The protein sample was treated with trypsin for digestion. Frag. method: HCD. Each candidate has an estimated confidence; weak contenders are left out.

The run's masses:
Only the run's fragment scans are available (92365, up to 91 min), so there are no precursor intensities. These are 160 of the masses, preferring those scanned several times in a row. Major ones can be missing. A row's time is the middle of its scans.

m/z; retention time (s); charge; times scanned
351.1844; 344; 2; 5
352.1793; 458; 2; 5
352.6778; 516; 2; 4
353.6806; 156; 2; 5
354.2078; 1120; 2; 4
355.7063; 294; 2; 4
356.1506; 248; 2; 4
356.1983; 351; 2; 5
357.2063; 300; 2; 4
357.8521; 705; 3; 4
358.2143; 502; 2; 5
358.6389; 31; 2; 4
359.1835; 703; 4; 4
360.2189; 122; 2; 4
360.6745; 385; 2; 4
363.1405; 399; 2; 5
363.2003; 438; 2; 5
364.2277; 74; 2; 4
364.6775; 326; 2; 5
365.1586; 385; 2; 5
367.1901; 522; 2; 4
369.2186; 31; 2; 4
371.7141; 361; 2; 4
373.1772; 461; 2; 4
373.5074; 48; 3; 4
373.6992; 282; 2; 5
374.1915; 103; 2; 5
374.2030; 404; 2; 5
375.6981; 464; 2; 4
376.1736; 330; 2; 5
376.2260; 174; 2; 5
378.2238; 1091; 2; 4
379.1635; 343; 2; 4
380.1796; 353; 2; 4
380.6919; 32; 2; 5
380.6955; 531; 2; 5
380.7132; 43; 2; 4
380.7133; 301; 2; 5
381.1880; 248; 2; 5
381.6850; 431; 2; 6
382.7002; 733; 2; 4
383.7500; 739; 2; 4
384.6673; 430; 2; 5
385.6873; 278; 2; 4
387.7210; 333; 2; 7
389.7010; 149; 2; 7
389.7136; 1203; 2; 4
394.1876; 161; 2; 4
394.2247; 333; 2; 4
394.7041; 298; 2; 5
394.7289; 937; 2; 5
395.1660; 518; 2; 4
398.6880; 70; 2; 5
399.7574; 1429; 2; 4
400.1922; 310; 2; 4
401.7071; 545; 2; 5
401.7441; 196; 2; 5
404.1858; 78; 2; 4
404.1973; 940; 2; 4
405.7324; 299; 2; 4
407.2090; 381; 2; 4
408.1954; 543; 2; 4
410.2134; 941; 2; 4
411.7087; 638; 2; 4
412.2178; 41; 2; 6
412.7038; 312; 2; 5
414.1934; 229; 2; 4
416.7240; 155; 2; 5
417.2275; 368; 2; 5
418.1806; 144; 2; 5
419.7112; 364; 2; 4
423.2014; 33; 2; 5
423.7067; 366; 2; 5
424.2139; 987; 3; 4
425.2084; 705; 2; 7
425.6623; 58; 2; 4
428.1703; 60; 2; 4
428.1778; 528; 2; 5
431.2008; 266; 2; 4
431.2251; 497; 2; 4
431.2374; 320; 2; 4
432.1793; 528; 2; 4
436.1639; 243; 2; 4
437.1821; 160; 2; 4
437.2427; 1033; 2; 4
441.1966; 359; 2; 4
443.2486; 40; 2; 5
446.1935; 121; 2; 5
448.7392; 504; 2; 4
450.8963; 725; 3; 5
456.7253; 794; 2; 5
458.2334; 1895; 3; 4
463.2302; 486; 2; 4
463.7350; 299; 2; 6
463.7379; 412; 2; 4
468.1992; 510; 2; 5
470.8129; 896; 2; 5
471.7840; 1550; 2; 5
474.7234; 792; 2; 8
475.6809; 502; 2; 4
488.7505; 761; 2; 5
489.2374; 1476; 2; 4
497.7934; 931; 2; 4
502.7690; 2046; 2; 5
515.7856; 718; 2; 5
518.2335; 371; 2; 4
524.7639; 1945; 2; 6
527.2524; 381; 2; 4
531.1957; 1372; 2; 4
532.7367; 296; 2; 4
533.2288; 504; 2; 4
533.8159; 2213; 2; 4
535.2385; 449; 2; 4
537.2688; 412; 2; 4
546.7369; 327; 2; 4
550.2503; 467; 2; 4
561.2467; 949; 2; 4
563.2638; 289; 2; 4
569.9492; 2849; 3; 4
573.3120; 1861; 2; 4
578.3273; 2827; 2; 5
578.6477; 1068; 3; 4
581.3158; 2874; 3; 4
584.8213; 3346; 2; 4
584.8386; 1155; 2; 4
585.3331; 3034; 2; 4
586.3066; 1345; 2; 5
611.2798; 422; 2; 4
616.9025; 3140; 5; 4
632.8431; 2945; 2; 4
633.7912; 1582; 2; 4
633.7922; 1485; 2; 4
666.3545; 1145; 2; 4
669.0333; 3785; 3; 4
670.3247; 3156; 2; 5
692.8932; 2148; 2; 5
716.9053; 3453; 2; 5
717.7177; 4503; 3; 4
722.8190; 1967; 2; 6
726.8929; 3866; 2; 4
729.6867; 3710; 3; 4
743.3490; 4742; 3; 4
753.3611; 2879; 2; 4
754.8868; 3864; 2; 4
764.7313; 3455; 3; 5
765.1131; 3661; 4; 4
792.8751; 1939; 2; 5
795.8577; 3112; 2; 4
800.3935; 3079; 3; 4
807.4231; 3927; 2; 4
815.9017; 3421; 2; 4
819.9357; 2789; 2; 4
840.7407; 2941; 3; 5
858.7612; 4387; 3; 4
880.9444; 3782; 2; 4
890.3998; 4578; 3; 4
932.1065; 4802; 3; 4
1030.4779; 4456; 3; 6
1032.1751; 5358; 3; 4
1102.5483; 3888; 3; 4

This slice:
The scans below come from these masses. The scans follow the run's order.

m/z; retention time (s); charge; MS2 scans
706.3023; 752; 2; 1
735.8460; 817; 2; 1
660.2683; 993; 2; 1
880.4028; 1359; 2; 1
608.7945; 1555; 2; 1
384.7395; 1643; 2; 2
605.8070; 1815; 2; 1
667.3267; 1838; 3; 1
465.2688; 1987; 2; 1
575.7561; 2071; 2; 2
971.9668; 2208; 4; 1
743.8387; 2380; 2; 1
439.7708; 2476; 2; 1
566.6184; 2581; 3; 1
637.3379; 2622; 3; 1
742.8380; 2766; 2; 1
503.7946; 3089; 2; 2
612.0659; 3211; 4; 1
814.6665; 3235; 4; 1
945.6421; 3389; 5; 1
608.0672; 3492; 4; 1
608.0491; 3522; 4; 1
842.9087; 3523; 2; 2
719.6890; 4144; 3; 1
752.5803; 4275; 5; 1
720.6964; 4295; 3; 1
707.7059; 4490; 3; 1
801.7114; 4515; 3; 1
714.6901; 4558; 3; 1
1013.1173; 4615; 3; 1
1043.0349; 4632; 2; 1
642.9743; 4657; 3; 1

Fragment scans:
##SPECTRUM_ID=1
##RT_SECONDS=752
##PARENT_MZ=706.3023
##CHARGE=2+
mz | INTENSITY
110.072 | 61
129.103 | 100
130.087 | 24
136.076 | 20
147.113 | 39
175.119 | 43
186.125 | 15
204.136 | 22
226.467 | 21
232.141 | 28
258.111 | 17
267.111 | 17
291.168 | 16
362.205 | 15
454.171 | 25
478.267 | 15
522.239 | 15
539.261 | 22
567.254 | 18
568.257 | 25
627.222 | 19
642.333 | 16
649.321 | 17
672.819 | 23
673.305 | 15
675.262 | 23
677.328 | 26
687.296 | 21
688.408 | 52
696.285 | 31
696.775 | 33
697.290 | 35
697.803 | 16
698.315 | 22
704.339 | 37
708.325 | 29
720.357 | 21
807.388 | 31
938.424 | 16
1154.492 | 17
Identified fragments:
- y1-H2O, 129.10
- y1-NH3, 130.09
- y1, 147.11
- y2-H2O, 186.13
- y2, 204.14
- b2, 258.11
- y3, 291.17
- y4, 362.21
- y7, 649.32
- precursor-NH3++, 697.80
- y8, 720.36
- y9, 807.39
- y10, 938.42
- y12, 1154.49
Best candidate: QESEMSAEGTASGK
P(correct): 0.99

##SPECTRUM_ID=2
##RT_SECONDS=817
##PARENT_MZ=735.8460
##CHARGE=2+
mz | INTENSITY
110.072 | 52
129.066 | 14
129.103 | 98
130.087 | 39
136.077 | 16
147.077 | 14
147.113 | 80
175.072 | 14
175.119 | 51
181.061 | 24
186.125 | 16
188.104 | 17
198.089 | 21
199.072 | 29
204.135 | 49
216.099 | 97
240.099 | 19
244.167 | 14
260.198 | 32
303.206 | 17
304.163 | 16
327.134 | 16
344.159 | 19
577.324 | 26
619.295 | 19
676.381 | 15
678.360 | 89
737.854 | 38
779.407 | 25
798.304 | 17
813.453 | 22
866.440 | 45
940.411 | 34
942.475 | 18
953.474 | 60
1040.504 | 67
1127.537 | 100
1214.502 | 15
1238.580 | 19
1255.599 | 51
Identified fragments:
- imm(Y), 136.08
- int. SS-CO, 147.08
- int. SS, 175.07
- y1, 175.12
- a2, 188.10
- b2-H2O, 198.09
- b2-NH3, 199.07
- b2, 216.10
- b3-NH3, 327.13
- b3, 344.16
- y12-H2O++, 619.30
- y6, 678.36
- y7, 779.41
- y8, 866.44
- y9, 953.47
- y10, 1040.50
- y11, 1127.54
- y12-NH3, 1238.58
- y12, 1255.60
Best candidate: SQQSSSSTPATYAR
P(correct): 0.99

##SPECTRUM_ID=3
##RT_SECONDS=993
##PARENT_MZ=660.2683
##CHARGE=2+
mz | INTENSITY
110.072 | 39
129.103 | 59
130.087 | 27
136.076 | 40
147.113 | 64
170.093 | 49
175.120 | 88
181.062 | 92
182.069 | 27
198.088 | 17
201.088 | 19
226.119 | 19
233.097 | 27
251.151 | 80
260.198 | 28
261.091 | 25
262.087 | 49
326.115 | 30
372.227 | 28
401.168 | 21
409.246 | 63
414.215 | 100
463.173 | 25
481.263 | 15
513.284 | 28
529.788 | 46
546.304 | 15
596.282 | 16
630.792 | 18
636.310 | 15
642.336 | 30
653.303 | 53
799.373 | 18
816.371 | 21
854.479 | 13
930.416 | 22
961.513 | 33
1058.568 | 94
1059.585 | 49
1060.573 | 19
Identified fragments:
- imm(Y), 136.08
- y1, 175.12
- a2, 233.10
- b2, 261.09
- y5, 596.28
- y6, 653.30
- y7, 816.37
- y8, 930.42
Best candidate: MEENYGGSYNR
P(correct): 0.99

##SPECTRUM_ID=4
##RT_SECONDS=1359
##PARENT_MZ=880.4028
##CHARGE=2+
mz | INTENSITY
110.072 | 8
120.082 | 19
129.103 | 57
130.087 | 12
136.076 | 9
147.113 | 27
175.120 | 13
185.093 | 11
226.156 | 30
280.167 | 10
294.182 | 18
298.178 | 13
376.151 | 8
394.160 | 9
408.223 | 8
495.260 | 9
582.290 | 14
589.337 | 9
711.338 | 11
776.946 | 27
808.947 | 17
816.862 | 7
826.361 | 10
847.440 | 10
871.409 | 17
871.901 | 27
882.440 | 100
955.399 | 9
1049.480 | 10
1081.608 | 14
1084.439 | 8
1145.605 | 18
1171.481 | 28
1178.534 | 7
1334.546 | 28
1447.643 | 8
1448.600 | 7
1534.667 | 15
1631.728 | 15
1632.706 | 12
Identified fragments:
- imm(F), 120.08
- y1-H2O, 129.10
- y1-NH3, 130.09
- imm(Y), 136.08
- y1, 147.11
- int. PS, 185.09
- b2, 226.16
- int. PSL-H2O, 280.17
- y2, 294.18
- int. PSL, 298.18
- y3, 408.22
- y4, 495.26
- y5, 582.29
- b5, 589.34
- y6, 711.34
- y7, 826.36
- precursor-H2O++, 871.41
- precursor-NH3++, 871.90
- y8, 955.40
- b9, 1049.48
- y9, 1084.44
- y10, 1171.48
- b10, 1178.53
- y11, 1334.55
- y12, 1447.64
- b13-H2O, 1448.60
- y13, 1534.67
- y14, 1631.73
Best candidate: KPSLYSEEDESSNFK
P(correct): 0.99

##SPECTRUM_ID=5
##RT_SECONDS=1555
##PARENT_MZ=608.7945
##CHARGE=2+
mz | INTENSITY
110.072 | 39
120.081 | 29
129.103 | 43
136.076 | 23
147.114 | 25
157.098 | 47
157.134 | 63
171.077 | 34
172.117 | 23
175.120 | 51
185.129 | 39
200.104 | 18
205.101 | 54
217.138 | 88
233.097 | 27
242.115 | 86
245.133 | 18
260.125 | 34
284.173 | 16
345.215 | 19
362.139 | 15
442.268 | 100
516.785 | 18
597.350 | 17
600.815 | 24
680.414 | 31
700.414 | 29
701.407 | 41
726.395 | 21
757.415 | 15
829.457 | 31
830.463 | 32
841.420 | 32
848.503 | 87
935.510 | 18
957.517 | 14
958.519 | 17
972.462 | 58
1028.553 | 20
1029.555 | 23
Identified fragments:
- imm(H), 110.07
- y1, 175.12
- a2, 217.14
- b2, 245.13
- y5, 597.35
- y6, 726.40
- y7, 841.42
- y8, 972.46
Best candidate: MIMDEHTLAR
P(correct): 0.99

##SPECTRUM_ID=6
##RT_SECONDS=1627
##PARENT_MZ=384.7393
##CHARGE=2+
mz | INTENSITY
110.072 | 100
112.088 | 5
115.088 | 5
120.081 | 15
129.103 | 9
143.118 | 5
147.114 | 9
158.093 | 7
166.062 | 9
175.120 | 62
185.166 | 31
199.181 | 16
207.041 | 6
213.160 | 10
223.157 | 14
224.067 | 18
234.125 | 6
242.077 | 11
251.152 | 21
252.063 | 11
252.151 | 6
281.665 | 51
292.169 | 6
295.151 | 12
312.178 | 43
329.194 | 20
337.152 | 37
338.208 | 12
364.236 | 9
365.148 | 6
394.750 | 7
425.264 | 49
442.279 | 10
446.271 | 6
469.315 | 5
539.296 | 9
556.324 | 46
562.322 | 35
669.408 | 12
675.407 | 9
Identified fragments:
- imm(R-NH3), 112.09
- y1-NH3, 158.09
- y1, 175.12
- a2, 185.17
- b2, 213.16
- y3, 329.19
- y4, 442.28
- y5-NH3, 539.30
- y5, 556.32
- y6, 669.41
Best candidate: VLNLPGR
P(correct): 0.90

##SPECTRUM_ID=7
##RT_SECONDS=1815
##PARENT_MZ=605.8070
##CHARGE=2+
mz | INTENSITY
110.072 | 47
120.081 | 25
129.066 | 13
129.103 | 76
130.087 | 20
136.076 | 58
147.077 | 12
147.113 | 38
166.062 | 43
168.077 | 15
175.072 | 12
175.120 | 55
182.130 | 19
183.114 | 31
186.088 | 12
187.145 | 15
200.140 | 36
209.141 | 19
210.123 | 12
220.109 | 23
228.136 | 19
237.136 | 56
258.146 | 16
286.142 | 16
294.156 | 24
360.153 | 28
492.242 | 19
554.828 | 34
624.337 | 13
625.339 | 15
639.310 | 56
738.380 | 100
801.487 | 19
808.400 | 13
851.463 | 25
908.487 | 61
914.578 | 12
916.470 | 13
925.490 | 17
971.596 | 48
Identified fragments:
- imm(F), 120.08
- a2, 147.08
- b2, 175.07
- y1, 175.12
- b4, 360.15
- y4, 492.24
- y5, 639.31
- y6, 738.38
- y7, 851.46
- y8, 908.49
Best candidate: SSQGIVFTTDR
P(correct): 0.99

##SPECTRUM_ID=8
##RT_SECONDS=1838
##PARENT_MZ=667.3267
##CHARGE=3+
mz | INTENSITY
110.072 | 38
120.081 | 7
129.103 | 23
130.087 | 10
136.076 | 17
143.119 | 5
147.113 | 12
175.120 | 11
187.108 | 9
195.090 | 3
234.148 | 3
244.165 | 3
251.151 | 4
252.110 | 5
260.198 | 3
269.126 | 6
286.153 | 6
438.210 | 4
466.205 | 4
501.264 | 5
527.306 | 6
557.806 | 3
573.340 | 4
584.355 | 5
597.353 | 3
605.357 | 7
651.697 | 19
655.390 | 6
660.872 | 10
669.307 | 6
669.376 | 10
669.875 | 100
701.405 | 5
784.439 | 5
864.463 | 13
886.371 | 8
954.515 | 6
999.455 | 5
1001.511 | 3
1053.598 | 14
Identified fragments:
- imm(H), 110.07
- imm(F), 120.08
- y1-H2O, 129.10
- y1-NH3, 130.09
- imm(Y), 136.08
- y1, 147.11
- a2, 187.11
- y2, 260.20
- a4, 438.21
- b4, 466.21
- y8++, 501.26
- y9++, 557.81
- y5, 573.34
- y6, 701.41
- y7, 864.46
- b8, 886.37
- b9, 999.46
- y8, 1001.51
Best candidate: DVNHFASDIHYQGQQLK
P(correct): 0.99

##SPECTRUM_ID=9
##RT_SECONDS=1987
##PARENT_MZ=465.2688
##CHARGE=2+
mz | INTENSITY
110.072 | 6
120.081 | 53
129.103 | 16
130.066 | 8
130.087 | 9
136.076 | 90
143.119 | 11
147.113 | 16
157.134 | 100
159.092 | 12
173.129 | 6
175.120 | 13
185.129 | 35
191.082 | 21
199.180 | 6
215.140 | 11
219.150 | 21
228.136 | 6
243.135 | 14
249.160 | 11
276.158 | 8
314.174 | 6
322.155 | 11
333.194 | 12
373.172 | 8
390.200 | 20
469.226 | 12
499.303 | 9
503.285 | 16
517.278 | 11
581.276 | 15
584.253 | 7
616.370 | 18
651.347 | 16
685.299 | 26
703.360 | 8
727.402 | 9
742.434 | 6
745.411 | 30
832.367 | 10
Identified fragments:
- y1-H2O, 129.10
- y1-NH3, 130.09
- y1, 147.11
- a2, 157.13
- b2, 185.13
- int. LE-CO, 215.14
- int. LN, 228.14
- int. LE, 243.14
- y2, 276.16
- b3, 314.17
- y3-NH3, 373.17
- y3, 390.20
- y4, 503.29
- y5, 616.37
- y6-H2O, 727.40
- y6, 745.41
Best candidate: ALELLNEK
P(correct): 0.99

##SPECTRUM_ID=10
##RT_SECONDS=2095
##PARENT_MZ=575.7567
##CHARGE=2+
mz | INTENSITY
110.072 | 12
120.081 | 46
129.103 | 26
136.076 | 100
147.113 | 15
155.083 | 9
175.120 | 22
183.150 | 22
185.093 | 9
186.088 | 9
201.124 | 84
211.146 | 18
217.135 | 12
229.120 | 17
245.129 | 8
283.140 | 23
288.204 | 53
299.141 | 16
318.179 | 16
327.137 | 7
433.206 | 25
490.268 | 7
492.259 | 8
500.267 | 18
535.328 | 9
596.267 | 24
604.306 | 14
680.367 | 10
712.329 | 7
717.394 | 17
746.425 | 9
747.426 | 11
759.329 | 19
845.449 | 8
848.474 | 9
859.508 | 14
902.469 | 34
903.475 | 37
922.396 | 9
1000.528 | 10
Identified fragments:
- y1-H2O, 129.10
- imm(Y), 136.08
- y1, 147.11
- a2, 201.12
- b2, 229.12
- y3, 318.18
- y4, 433.21
- y5, 596.27
- y6, 759.33
- y7, 922.40
Best candidate: DLYYYN(deam)GNK
P(correct): 0.98

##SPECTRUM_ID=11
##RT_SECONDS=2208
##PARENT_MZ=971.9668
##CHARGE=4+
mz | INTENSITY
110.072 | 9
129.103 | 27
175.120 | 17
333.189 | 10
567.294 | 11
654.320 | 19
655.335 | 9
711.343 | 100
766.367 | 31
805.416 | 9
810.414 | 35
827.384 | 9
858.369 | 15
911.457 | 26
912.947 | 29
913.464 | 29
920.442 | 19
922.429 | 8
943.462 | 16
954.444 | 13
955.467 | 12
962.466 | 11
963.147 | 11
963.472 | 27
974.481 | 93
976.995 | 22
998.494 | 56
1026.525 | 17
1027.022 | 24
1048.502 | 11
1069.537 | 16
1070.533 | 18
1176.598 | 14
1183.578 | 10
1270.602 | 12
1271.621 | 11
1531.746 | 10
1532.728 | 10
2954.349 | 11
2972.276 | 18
Identified fragments:
- y1, 175.12
- y3, 333.19
- y5, 567.29
- y6, 654.32
- y7, 711.34
- b13++, 766.37
- b7, 805.42
- y8, 810.41
- y9, 911.46
- b16++, 912.95
- b8, 920.44
- b27+++, 963.15
- b17++, 977.00
- y10, 998.49
- b18++, 1026.53
- b18++ M+1, 1027.02
- b9, 1048.50
- y11, 1069.54
- y11 M+1, 1070.53
- b10, 1176.60
- y12, 1183.58
- y13, 1270.60
- b13, 1531.75
Best candidate: KPSESLYDQKPEEPPVQVSSSNSTSNASTVGSSFASR
P(correct): 0.99

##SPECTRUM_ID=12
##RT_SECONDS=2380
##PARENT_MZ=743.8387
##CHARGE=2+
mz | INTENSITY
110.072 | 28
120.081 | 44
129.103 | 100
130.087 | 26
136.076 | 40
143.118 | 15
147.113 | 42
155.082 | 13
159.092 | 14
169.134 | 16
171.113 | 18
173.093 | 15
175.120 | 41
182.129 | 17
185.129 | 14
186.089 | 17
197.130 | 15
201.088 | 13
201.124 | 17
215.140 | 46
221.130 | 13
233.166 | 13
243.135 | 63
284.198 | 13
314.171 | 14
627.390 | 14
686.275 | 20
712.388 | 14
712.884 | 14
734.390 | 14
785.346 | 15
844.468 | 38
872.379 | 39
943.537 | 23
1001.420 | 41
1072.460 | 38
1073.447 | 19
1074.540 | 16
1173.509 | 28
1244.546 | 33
Identified fragments: none
Best candidate: no reliable match

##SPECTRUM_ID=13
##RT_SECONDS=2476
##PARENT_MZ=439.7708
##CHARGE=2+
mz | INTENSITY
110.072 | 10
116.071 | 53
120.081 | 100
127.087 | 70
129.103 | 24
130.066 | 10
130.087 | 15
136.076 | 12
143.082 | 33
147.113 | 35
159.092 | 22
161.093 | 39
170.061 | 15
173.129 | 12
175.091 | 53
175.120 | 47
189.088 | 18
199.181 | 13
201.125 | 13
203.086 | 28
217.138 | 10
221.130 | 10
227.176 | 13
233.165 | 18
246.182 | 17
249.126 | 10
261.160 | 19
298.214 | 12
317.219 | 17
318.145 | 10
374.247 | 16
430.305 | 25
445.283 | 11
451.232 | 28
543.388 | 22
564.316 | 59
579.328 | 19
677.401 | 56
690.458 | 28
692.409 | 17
Identified fragments:
- imm(F), 120.08
- y1-H2O, 129.10
- y1-NH3, 130.09
- y1, 147.11
- a2, 161.09
- b2, 189.09
- y2, 246.18
- int. LLA, 298.21
- y3, 317.22
- b3-H2O, 318.15
- int. FLL, 374.25
- y4, 430.31
- int. FLLA, 445.28
- y5, 543.39
- y6, 690.46
Best candidate: STFLLAVK
P(correct): 0.99

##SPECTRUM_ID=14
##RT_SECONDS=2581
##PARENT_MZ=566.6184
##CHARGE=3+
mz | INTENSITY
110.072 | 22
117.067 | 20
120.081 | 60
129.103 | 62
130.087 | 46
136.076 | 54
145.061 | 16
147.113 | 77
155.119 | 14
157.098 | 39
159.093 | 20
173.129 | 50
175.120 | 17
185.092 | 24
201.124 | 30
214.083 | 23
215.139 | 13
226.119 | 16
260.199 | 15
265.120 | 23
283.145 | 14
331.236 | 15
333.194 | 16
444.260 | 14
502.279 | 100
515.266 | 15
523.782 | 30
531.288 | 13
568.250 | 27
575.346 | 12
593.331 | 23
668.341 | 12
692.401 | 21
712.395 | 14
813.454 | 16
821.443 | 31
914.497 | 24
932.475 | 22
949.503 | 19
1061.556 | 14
Identified fragments:
- imm(H), 110.07
- a2, 117.07
- imm(F), 120.08
- y1-H2O, 129.10
- y1-NH3, 130.09
- imm(Y), 136.08
- b2, 145.06
- y1, 147.11
- b3-H2O, 214.08
- y9++, 531.29
- y5, 575.35
- y11-H2O++, 668.34
- y6, 712.40
- y7, 813.45
- y8, 914.50
- y9, 1061.56
Best candidate: GSSLEYFTTHTDLVK
P(correct): 0.99
Another precursor seems to contribute: SPQEVFDALK (2+), giving b2 185.09, y2 260.20, y3 331.24, y5 593.33, y6 692.40, y7 821.44, y8 949.50

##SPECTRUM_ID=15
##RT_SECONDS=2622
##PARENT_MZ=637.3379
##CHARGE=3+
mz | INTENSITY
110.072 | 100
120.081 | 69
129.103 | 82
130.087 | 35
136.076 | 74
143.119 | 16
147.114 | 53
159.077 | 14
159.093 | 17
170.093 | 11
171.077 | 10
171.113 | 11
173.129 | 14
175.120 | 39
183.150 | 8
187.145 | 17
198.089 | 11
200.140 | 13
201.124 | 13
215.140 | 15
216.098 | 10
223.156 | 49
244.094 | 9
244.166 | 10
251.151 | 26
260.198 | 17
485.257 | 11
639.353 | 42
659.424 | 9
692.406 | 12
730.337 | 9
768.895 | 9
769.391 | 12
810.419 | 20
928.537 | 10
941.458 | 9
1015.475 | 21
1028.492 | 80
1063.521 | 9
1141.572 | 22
Identified fragments:
- imm(H), 110.07
- y1-H2O, 129.10
- y1-NH3, 130.09
- y1, 147.11
- int. SAG-H2O, 198.09
- int. SAG, 216.10
- y2, 260.20
- b6, 730.34
- b9, 1015.48
Best candidate: SRDEELIGDVHALSAGLK
P(correct): 0.60

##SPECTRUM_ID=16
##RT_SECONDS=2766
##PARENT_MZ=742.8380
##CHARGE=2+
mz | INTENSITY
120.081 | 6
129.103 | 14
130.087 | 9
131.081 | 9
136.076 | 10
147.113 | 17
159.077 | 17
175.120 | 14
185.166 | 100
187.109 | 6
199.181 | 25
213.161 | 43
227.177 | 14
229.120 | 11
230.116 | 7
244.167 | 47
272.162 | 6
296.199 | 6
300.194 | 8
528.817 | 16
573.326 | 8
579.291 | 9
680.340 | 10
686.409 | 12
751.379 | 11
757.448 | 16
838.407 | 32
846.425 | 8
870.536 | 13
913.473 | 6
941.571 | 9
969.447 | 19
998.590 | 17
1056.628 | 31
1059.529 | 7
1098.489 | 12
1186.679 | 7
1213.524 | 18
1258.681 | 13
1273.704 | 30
Identified fragments:
- imm(F), 120.08
- a2, 131.08
- b2, 159.08
- y1, 175.12
- int. ATG, 230.12
- a3, 244.17
- b3, 272.16
- y5, 579.29
- y6, 680.34
- y7, 751.38
- y8, 838.41
- y9, 969.45
- y10, 1098.49
- y11, 1213.52
Best candidate: SALDEMSATGAFER
P(correct): 0.99

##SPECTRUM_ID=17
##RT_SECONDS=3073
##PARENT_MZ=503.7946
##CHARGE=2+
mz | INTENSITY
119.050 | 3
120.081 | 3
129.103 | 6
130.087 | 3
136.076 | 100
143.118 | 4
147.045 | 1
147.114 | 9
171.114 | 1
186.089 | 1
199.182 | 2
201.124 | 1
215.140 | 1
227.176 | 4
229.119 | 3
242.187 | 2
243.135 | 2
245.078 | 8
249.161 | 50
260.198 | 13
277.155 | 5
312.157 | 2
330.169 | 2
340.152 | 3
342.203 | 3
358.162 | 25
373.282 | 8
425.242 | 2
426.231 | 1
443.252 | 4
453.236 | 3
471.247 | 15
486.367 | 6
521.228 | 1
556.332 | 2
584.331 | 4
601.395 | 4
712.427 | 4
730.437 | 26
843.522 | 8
Identified fragments:
- y1-H2O, 129.10
- y1-NH3, 130.09
- imm(Y), 136.08
- y1, 147.11
- int. IL-CO, 199.18
- int. DI-CO, 201.12
- int. IE-CO, 215.14
- int. IL, 227.18
- int. DI, 229.12
- y2-H2O, 242.19
- int. IE, 243.14
- int. ED, 245.08
- a2, 249.16
- y2, 260.20
- b2, 277.16
- int. IED-H2O, 340.15
- int. DIL, 342.20
- int. IED, 358.16
- y3, 373.28
- int. IEDI, 471.25
- y4, 486.37
- b4, 521.23
- y5, 601.40
- y6-H2O, 712.43
- y6, 730.44
- y7, 843.52
Best candidate: YIEDILLK
P(correct): 0.85
Close rivals: YLEDLLIK - 0.15
Mass alone cannot separate the I and L versions.

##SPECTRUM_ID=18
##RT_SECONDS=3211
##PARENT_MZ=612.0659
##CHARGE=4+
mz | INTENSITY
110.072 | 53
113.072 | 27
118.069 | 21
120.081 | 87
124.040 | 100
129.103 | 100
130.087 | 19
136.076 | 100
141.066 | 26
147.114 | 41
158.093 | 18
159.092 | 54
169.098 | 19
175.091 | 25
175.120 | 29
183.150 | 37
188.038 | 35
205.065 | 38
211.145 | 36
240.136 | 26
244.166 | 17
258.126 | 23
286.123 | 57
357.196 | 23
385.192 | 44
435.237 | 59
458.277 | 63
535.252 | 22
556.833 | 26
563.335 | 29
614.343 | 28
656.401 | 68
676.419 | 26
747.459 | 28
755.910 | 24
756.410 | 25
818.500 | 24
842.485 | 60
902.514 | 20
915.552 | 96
Identified fragments:
- imm(H), 110.07
- imm(F), 120.08
- imm(Y), 136.08
- b2-CH4SO, 141.07
- y1-NH3, 158.09
- imm(W), 159.09
- int. PA, 169.10
- y1, 175.12
- int. IP-CO, 183.15
- b2, 205.07
- int. IP, 211.15
- int. PAA, 240.14
- int. AW, 258.13
- y3, 435.24
- y8++, 458.28
- y4, 563.34
- y5, 676.42
- y6, 747.46
- y13++, 755.91
- y13++ M+1, 756.41
- y7, 818.50
- y8, 915.55
Best candidate: GM(ox)NAWLFVHSEEIPAALKPYR
P(correct): 0.90

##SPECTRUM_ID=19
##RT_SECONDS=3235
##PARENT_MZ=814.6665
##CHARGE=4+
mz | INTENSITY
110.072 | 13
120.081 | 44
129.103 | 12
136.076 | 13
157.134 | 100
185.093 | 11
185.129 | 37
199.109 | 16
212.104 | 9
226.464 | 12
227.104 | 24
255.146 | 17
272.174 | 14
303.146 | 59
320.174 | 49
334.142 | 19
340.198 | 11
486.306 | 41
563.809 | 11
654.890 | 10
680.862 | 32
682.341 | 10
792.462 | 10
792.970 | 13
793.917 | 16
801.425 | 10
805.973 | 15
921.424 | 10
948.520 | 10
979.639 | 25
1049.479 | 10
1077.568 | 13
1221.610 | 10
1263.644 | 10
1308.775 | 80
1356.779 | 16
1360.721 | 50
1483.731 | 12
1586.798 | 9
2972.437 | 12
Identified fragments:
- imm(H), 110.07
- imm(F), 120.08
- y1-H2O, 129.10
- a2, 157.13
- int. PS, 185.09
- b2, 185.13
- int. PE-CO, 199.11
- int. NP, 212.10
- int. PE, 227.10
- int. PNK, 340.20
- y4, 486.31
- y12++, 680.86
- y14++, 793.92
- y8, 948.52
- y9, 1077.57
- y11, 1263.64
- y12, 1360.72
- y14, 1586.80
Best candidate: AITTGWVHPSINQFNPEPSVEFDTVPNKK with an M+3 precursor
P(correct): 0.85

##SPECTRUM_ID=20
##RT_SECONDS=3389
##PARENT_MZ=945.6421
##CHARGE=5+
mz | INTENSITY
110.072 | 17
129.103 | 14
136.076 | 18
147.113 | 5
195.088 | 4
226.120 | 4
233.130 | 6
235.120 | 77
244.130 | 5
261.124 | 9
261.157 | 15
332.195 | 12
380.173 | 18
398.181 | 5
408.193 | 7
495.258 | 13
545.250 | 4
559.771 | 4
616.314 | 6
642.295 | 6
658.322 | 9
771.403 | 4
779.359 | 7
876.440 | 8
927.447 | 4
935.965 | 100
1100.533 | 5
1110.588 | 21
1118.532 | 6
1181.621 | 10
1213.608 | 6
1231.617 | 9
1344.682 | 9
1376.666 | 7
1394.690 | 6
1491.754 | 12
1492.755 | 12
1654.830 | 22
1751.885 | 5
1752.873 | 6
Identified fragments: none
Best candidate: no peptide assigned
A peptide near this m/z would explain some peaks: HPYFYAPELLYYANK (2+), giving y1 147.11, b2 235.12, y2 261.16, y3 332.20, b3 398.18, y4 495.26, b4 545.25, y5 658.32, y6 771.40, y9 1110.59, b9 1118.53, y10 1181.62, b10 1231.62, y11 1344.68, y12 1491.75

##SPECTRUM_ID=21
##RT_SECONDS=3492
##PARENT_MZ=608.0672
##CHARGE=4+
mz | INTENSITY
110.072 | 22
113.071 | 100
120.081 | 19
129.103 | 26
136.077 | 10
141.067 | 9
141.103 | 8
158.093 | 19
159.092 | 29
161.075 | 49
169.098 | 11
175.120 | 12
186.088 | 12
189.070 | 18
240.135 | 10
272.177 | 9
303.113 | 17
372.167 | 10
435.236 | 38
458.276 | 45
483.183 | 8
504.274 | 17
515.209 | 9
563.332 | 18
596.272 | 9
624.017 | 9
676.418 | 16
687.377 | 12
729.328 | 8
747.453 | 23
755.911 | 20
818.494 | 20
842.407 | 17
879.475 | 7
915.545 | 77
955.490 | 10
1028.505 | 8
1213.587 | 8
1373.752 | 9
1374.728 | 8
Against scan 18, the neutral mass is about 15.99 Da lighter. Shared peaks include that scan's y3, y4, y5, y6, y7, y8, y8++ and y13++. Shifted by that mass: that scan's b2 to 189.07.
Identified fragments:
- imm(H), 110.07
- imm(F), 120.08
- imm(Y), 136.08
- int. PA-CO, 141.10
- y1-NH3, 158.09
- imm(W), 159.09
- a2, 161.08
- int. PA, 169.10
- y1, 175.12
- int. NA, 186.09
- b2, 189.07
- int. PAA, 240.14
- b3, 303.11
- int. NAW, 372.17
- y3, 435.24
- y8++, 458.28
- int. HSEE, 483.18
- y13+++, 504.27
- y4, 563.33
- y16+++, 624.02
- y5, 676.42
- y12++, 687.38
- y6, 747.45
- y13++, 755.91
- y7, 818.49
- y8, 915.55
- y12, 1373.75
Best candidate: GMNAWLFVHSEEIPAALKPYR
P(correct): 0.99

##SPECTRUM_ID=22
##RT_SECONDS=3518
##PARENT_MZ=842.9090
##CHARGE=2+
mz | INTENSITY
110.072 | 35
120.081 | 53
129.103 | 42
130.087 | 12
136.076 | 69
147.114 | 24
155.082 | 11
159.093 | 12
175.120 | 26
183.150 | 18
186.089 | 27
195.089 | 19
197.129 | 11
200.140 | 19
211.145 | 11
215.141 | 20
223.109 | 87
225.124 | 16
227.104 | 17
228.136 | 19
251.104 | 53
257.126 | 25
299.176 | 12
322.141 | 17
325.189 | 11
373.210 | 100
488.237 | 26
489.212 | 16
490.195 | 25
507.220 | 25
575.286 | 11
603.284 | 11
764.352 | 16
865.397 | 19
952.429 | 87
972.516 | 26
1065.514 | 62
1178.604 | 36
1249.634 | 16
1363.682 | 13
Identified fragments:
- imm(F), 120.08
- y1-H2O, 129.10
- y1-NH3, 130.09
- imm(Y), 136.08
- y1, 147.11
- int. AN, 186.09
- a2, 223.11
- int. PE, 227.10
- b2, 251.10
- int. ANA, 257.13
- b3, 322.14
- y3, 373.21
- y4, 488.24
- b5-H2O, 489.21
- b5-NH3, 490.20
- b5, 507.22
- b6-NH3, 603.28
- y6, 764.35
- y7, 865.40
- y8, 952.43
- y9, 1065.51
- y10, 1178.60
- y11, 1249.63
- y12, 1363.68
Best candidate: SYANALISTFEDPEK
P(correct): 0.99

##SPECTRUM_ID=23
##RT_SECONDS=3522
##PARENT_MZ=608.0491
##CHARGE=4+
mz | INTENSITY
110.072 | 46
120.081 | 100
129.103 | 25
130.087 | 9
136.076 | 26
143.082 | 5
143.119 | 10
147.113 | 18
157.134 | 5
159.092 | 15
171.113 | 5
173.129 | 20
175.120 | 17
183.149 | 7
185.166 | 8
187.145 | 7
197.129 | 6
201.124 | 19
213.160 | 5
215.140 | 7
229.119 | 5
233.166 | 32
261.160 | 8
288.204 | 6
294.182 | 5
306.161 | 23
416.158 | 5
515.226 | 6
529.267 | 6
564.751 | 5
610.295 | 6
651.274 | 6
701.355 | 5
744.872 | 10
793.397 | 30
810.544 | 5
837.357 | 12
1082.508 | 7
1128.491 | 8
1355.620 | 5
Identified fragments:
- imm(H), 110.07
- imm(F), 120.08
- imm(Y), 136.08
- imm(W), 159.09
- int. LS-CO, 173.13
- y1, 175.12
- int. IV-CO, 185.17
- int. LS, 201.12
- int. IV, 213.16
- a2, 233.17
- b2, 261.16
- y2, 306.16
- int. YDH, 416.16
- int. VYDH, 515.23
- y9++, 564.75
- y5, 651.27
- y6, 837.36
- y9, 1128.49
- y11, 1355.62
Best candidate: FLSIVYDHVINPGHWTEDMR
P(correct): 0.90

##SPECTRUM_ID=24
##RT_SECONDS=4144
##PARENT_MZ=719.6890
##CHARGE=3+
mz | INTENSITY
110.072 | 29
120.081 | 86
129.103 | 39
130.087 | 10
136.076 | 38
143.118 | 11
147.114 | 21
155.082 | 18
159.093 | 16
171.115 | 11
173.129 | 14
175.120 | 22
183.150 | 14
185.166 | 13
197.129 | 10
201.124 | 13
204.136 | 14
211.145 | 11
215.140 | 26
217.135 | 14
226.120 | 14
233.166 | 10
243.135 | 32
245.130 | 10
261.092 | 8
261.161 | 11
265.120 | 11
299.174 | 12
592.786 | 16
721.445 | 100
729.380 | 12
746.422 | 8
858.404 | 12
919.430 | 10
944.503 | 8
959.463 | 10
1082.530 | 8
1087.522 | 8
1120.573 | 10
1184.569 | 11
Identified fragments:
- imm(F), 120.08
- y1-H2O, 129.10
- y1-NH3, 130.09
- imm(Y), 136.08
- a2, 143.12
- y1, 147.11
- imm(W), 159.09
- b2, 171.12
- y2, 204.14
- int. PGA, 226.12
- b3, 299.17
- y12++, 592.79
- b6, 729.38
- y8, 858.40
- y9, 959.46
- y11, 1087.52
- y12-CH4SO, 1120.57
- y12, 1184.57
Best candidate: VAQWMLPFPGATSYM(ox)GSIGK
P(correct): 0.90

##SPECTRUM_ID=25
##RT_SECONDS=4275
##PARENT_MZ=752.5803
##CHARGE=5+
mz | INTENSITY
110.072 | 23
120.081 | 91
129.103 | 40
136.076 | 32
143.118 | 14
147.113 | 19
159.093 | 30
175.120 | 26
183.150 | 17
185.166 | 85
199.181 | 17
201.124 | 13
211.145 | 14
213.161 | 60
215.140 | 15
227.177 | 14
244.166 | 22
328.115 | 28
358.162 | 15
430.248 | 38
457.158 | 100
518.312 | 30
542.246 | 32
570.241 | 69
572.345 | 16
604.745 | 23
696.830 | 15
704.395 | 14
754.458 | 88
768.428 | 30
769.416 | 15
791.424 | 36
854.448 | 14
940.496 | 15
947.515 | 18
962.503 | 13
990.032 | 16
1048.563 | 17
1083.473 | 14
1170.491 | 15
Identified fragments:
- imm(F), 120.08
- y1, 175.12
- b12++, 696.83
- y15++, 854.45
Best candidate: KEEKPTSMNAFELISMSQGLNLGNLFDEQGFKR
P(correct): 0.25
Close rivals: LLEDDGTTDVSFVIGGETFHAHRAIPM(ox)ARSPVFR with an M+1 precursor - 0.05
More than one sequence is compatible with the scan.

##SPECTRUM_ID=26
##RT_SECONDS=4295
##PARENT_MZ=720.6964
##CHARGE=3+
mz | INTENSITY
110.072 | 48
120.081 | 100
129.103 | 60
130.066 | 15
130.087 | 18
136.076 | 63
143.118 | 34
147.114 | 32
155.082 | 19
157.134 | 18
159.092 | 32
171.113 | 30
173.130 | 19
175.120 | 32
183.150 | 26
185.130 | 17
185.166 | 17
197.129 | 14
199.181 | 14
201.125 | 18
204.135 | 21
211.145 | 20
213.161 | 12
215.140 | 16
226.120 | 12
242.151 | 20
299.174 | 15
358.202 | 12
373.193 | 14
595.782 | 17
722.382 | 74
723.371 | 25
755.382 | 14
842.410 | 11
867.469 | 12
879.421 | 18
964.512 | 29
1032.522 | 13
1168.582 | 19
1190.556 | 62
Identified fragments:
- imm(F), 120.08
- y1-H2O, 129.10
- y1-NH3, 130.09
- imm(Y), 136.08
- a2, 143.12
- y1, 147.11
- imm(W), 159.09
- b2, 171.11
- y2, 204.14
- int. PGA, 226.12
- b3, 299.17
- y7, 755.38
- y8, 842.41
- y12, 1168.58
Best candidate: VAQWM(ox)LPFPGATSYMGSIGK with an M+3 precursor
P(correct): 0.60
Close rivals: VAQW(ox)MLPFPGATSYMGSIGK with an M+3 precursor - 0.15
The site of the modification is ambiguous.

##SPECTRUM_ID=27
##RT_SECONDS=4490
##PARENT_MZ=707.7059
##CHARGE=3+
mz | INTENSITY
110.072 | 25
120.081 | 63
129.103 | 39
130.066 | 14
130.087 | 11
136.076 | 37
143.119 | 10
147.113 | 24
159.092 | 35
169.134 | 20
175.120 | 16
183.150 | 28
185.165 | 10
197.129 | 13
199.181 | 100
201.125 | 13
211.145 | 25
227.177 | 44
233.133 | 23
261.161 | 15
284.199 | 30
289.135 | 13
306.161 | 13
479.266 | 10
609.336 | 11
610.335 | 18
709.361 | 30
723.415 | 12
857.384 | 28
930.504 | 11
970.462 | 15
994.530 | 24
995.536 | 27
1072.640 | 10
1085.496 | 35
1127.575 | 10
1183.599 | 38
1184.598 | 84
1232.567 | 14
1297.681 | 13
Identified fragments:
- imm(F), 120.08
- y1-H2O, 129.10
- y1-NH3, 130.09
- y1, 147.11
- b2-CH4SO, 197.13
- a2, 233.13
- y2, 261.16
- y4, 479.27
- y16++, 930.50
Best candidate: M(ox)LNEDELREAVLLVFANK with an M+1 precursor
P(correct): 0.50

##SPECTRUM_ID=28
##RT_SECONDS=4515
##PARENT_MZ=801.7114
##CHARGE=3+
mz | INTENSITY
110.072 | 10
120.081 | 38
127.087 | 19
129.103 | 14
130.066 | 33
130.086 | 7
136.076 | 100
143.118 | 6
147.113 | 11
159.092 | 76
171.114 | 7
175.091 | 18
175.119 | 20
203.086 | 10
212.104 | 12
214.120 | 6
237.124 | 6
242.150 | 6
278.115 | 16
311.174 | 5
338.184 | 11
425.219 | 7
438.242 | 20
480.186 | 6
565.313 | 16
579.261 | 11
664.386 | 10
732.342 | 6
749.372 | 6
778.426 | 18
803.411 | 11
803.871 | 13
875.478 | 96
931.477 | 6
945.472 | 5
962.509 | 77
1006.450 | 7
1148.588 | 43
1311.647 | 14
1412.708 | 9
Identified fragments:
- imm(H), 110.07
- imm(F), 120.08
- y1-H2O, 129.10
- y1-NH3, 130.09
- imm(Y), 136.08
- y1, 147.11
- y3, 425.22
- y7, 931.48
- b9-H2O, 1006.45
Best candidate: NENHPMLTSVFDSPFVYFMK
P(correct): 0.60
Another precursor seems to contribute: AMYNVGLAGLTYWSPNVNIYR (3+), giving y1 175.12, b2 203.09, y2 338.18, y4 565.31, b5 579.26, y6 778.43, y7 875.48, y8 962.51, y9 1148.59, y10 1311.65

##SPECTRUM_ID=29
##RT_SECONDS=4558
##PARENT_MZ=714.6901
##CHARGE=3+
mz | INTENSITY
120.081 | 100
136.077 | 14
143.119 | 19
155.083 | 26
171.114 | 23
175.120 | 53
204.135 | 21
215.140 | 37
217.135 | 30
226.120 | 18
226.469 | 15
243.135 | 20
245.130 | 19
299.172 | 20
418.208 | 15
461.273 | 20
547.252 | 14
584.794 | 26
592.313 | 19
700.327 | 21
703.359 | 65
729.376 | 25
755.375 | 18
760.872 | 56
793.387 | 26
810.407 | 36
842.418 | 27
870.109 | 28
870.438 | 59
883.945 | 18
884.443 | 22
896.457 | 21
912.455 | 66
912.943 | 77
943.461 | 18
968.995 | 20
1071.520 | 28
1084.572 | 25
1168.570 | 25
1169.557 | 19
Identified fragments:
- imm(F), 120.08
- imm(Y), 136.08
- a2, 143.12
- b2, 171.11
- y2, 204.14
- int. PGA, 226.12
- b3, 299.17
- y5, 461.27
- y12++, 584.79
- y6, 592.31
- b6, 729.38
- y7, 755.38
- y8, 842.42
- y17-H2O++, 912.94
- y9, 943.46
- y11, 1071.52
- y12, 1168.57
Best candidate: VAQWMLPFPGATSYMGSIGK with an M+1 precursor
P(correct): 0.99

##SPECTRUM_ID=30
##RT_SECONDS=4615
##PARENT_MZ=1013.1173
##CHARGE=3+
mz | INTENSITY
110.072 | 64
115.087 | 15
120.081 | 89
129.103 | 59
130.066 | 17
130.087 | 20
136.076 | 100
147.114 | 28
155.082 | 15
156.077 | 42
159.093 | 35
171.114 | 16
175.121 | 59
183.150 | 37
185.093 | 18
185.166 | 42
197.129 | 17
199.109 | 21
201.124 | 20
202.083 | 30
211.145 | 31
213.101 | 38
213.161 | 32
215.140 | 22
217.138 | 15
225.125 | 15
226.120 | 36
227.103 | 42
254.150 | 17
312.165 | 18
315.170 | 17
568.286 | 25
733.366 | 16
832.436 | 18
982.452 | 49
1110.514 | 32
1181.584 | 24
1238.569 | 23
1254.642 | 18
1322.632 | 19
Identified fragments:
- imm(F), 120.08
- imm(Y), 136.08
- y1, 175.12
- a2, 217.14
- int. GAP, 226.12
- y8, 982.45
- y10, 1110.51
- y12, 1238.57
Best candidate: MIALFDNEEVGSDSYQGAGAPTMFEAMR
P(correct): 0.60

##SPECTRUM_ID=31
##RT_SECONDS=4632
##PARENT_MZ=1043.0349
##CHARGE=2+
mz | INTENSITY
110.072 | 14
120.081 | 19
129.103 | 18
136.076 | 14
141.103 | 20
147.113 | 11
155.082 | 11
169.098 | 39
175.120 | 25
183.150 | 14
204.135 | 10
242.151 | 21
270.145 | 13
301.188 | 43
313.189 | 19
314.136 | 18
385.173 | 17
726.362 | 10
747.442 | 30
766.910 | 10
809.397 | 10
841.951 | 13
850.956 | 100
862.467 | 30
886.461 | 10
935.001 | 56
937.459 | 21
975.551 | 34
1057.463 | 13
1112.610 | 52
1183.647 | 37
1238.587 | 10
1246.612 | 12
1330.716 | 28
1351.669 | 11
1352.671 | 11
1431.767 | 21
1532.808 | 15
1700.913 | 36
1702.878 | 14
Identified fragments:
- imm(H), 110.07
- imm(F), 120.08
- int. PA-CO, 141.10
- int. PA, 169.10
- y1, 175.12
- int. PAT, 270.15
- b3, 314.14
- b4, 385.17
- y7, 747.44
- y14++, 766.91
- y16-H2O++, 841.95
- y16++, 850.96
- y8, 862.47
- y18++, 935.00
- y9, 975.55
- y10, 1112.61
- y11, 1183.65
- y12, 1330.72
- y13, 1431.77
- y14, 1532.81
- y16, 1700.91
Best candidate: TDPAPATTFAHLDATTVLSR
P(correct): 0.99

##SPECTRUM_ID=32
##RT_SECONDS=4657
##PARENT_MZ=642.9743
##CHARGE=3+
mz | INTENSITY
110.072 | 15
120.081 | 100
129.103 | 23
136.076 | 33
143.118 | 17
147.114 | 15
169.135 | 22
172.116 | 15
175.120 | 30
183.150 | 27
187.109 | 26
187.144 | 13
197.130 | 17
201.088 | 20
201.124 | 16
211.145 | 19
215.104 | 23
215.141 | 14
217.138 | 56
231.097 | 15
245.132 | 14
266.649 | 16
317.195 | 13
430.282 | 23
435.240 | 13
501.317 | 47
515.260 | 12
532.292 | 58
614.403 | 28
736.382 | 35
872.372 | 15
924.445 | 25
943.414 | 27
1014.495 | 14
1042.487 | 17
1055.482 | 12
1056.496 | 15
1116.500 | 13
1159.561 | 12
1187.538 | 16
Identified fragments:
- imm(F), 120.08
- imm(Y), 136.08
- y1, 175.12
- y4++, 266.65
- y3, 435.24
- y4-NH3, 515.26
- y4, 532.29
- y6, 736.38
- y8, 924.45
- b11-H2O, 1042.49
- y9, 1055.48
Best candidate: ASDLDISAVMGMGFPPYR
P(correct): 0.90

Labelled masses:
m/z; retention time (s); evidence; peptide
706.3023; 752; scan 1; QESEMSAEGTASGK
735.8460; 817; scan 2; SQQSSSSTPATYAR
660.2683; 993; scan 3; MEENYGGSYNR
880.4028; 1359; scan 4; KPSLYSEEDESSNFK
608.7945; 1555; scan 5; MIMDEHTLAR
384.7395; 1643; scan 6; VLNLPGR
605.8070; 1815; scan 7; SSQGIVFTTDR
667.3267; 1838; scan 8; DVNHFASDIHYQGQQLK
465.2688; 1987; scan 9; ALELLNEK
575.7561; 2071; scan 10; DLYYYN(deam)GNK
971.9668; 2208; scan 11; KPSESLYDQKPEEPPVQVSSSNSTSNASTVGSSFASR
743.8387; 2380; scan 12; unlabelled
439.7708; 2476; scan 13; STFLLAVK
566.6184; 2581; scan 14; GSSLEYFTTHTDLVK
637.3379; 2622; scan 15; SRDEELIGDVHALSAGLK (uncertain)
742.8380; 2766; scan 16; SALDEMSATGAFER
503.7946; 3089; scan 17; YIEDILLK
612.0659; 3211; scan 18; GM(ox)NAWLFVHSEEIPAALKPYR
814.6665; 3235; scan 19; AITTGWVHPSINQFNPEPSVEFDTVPNKK with an M+3 precursor
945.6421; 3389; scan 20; unlabelled
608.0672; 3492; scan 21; GMNAWLFVHSEEIPAALKPYR
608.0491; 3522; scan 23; FLSIVYDHVINPGHWTEDMR
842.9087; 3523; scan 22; SYANALISTFEDPEK
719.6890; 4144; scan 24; VAQWMLPFPGATSYM(ox)GSIGK
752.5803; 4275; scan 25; KEEKPTSMNAFELISMSQGLNLGNLFDEQGFKR (only a guess)
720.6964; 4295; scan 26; VAQWM(ox)LPFPGATSYMGSIGK with an M+3 precursor (uncertain)
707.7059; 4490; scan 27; M(ox)LNEDELREAVLLVFANK with an M+1 precursor (only a guess)
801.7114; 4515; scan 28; NENHPMLTSVFDSPFVYFMK (uncertain)
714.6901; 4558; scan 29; VAQWMLPFPGATSYMGSIGK with an M+1 precursor
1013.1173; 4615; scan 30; MIALFDNEEVGSDSYQGAGAPTMFEAMR (uncertain)
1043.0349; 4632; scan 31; TDPAPATTFAHLDATTVLSR
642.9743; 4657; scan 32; ASDLDISAVMGMGFPPYR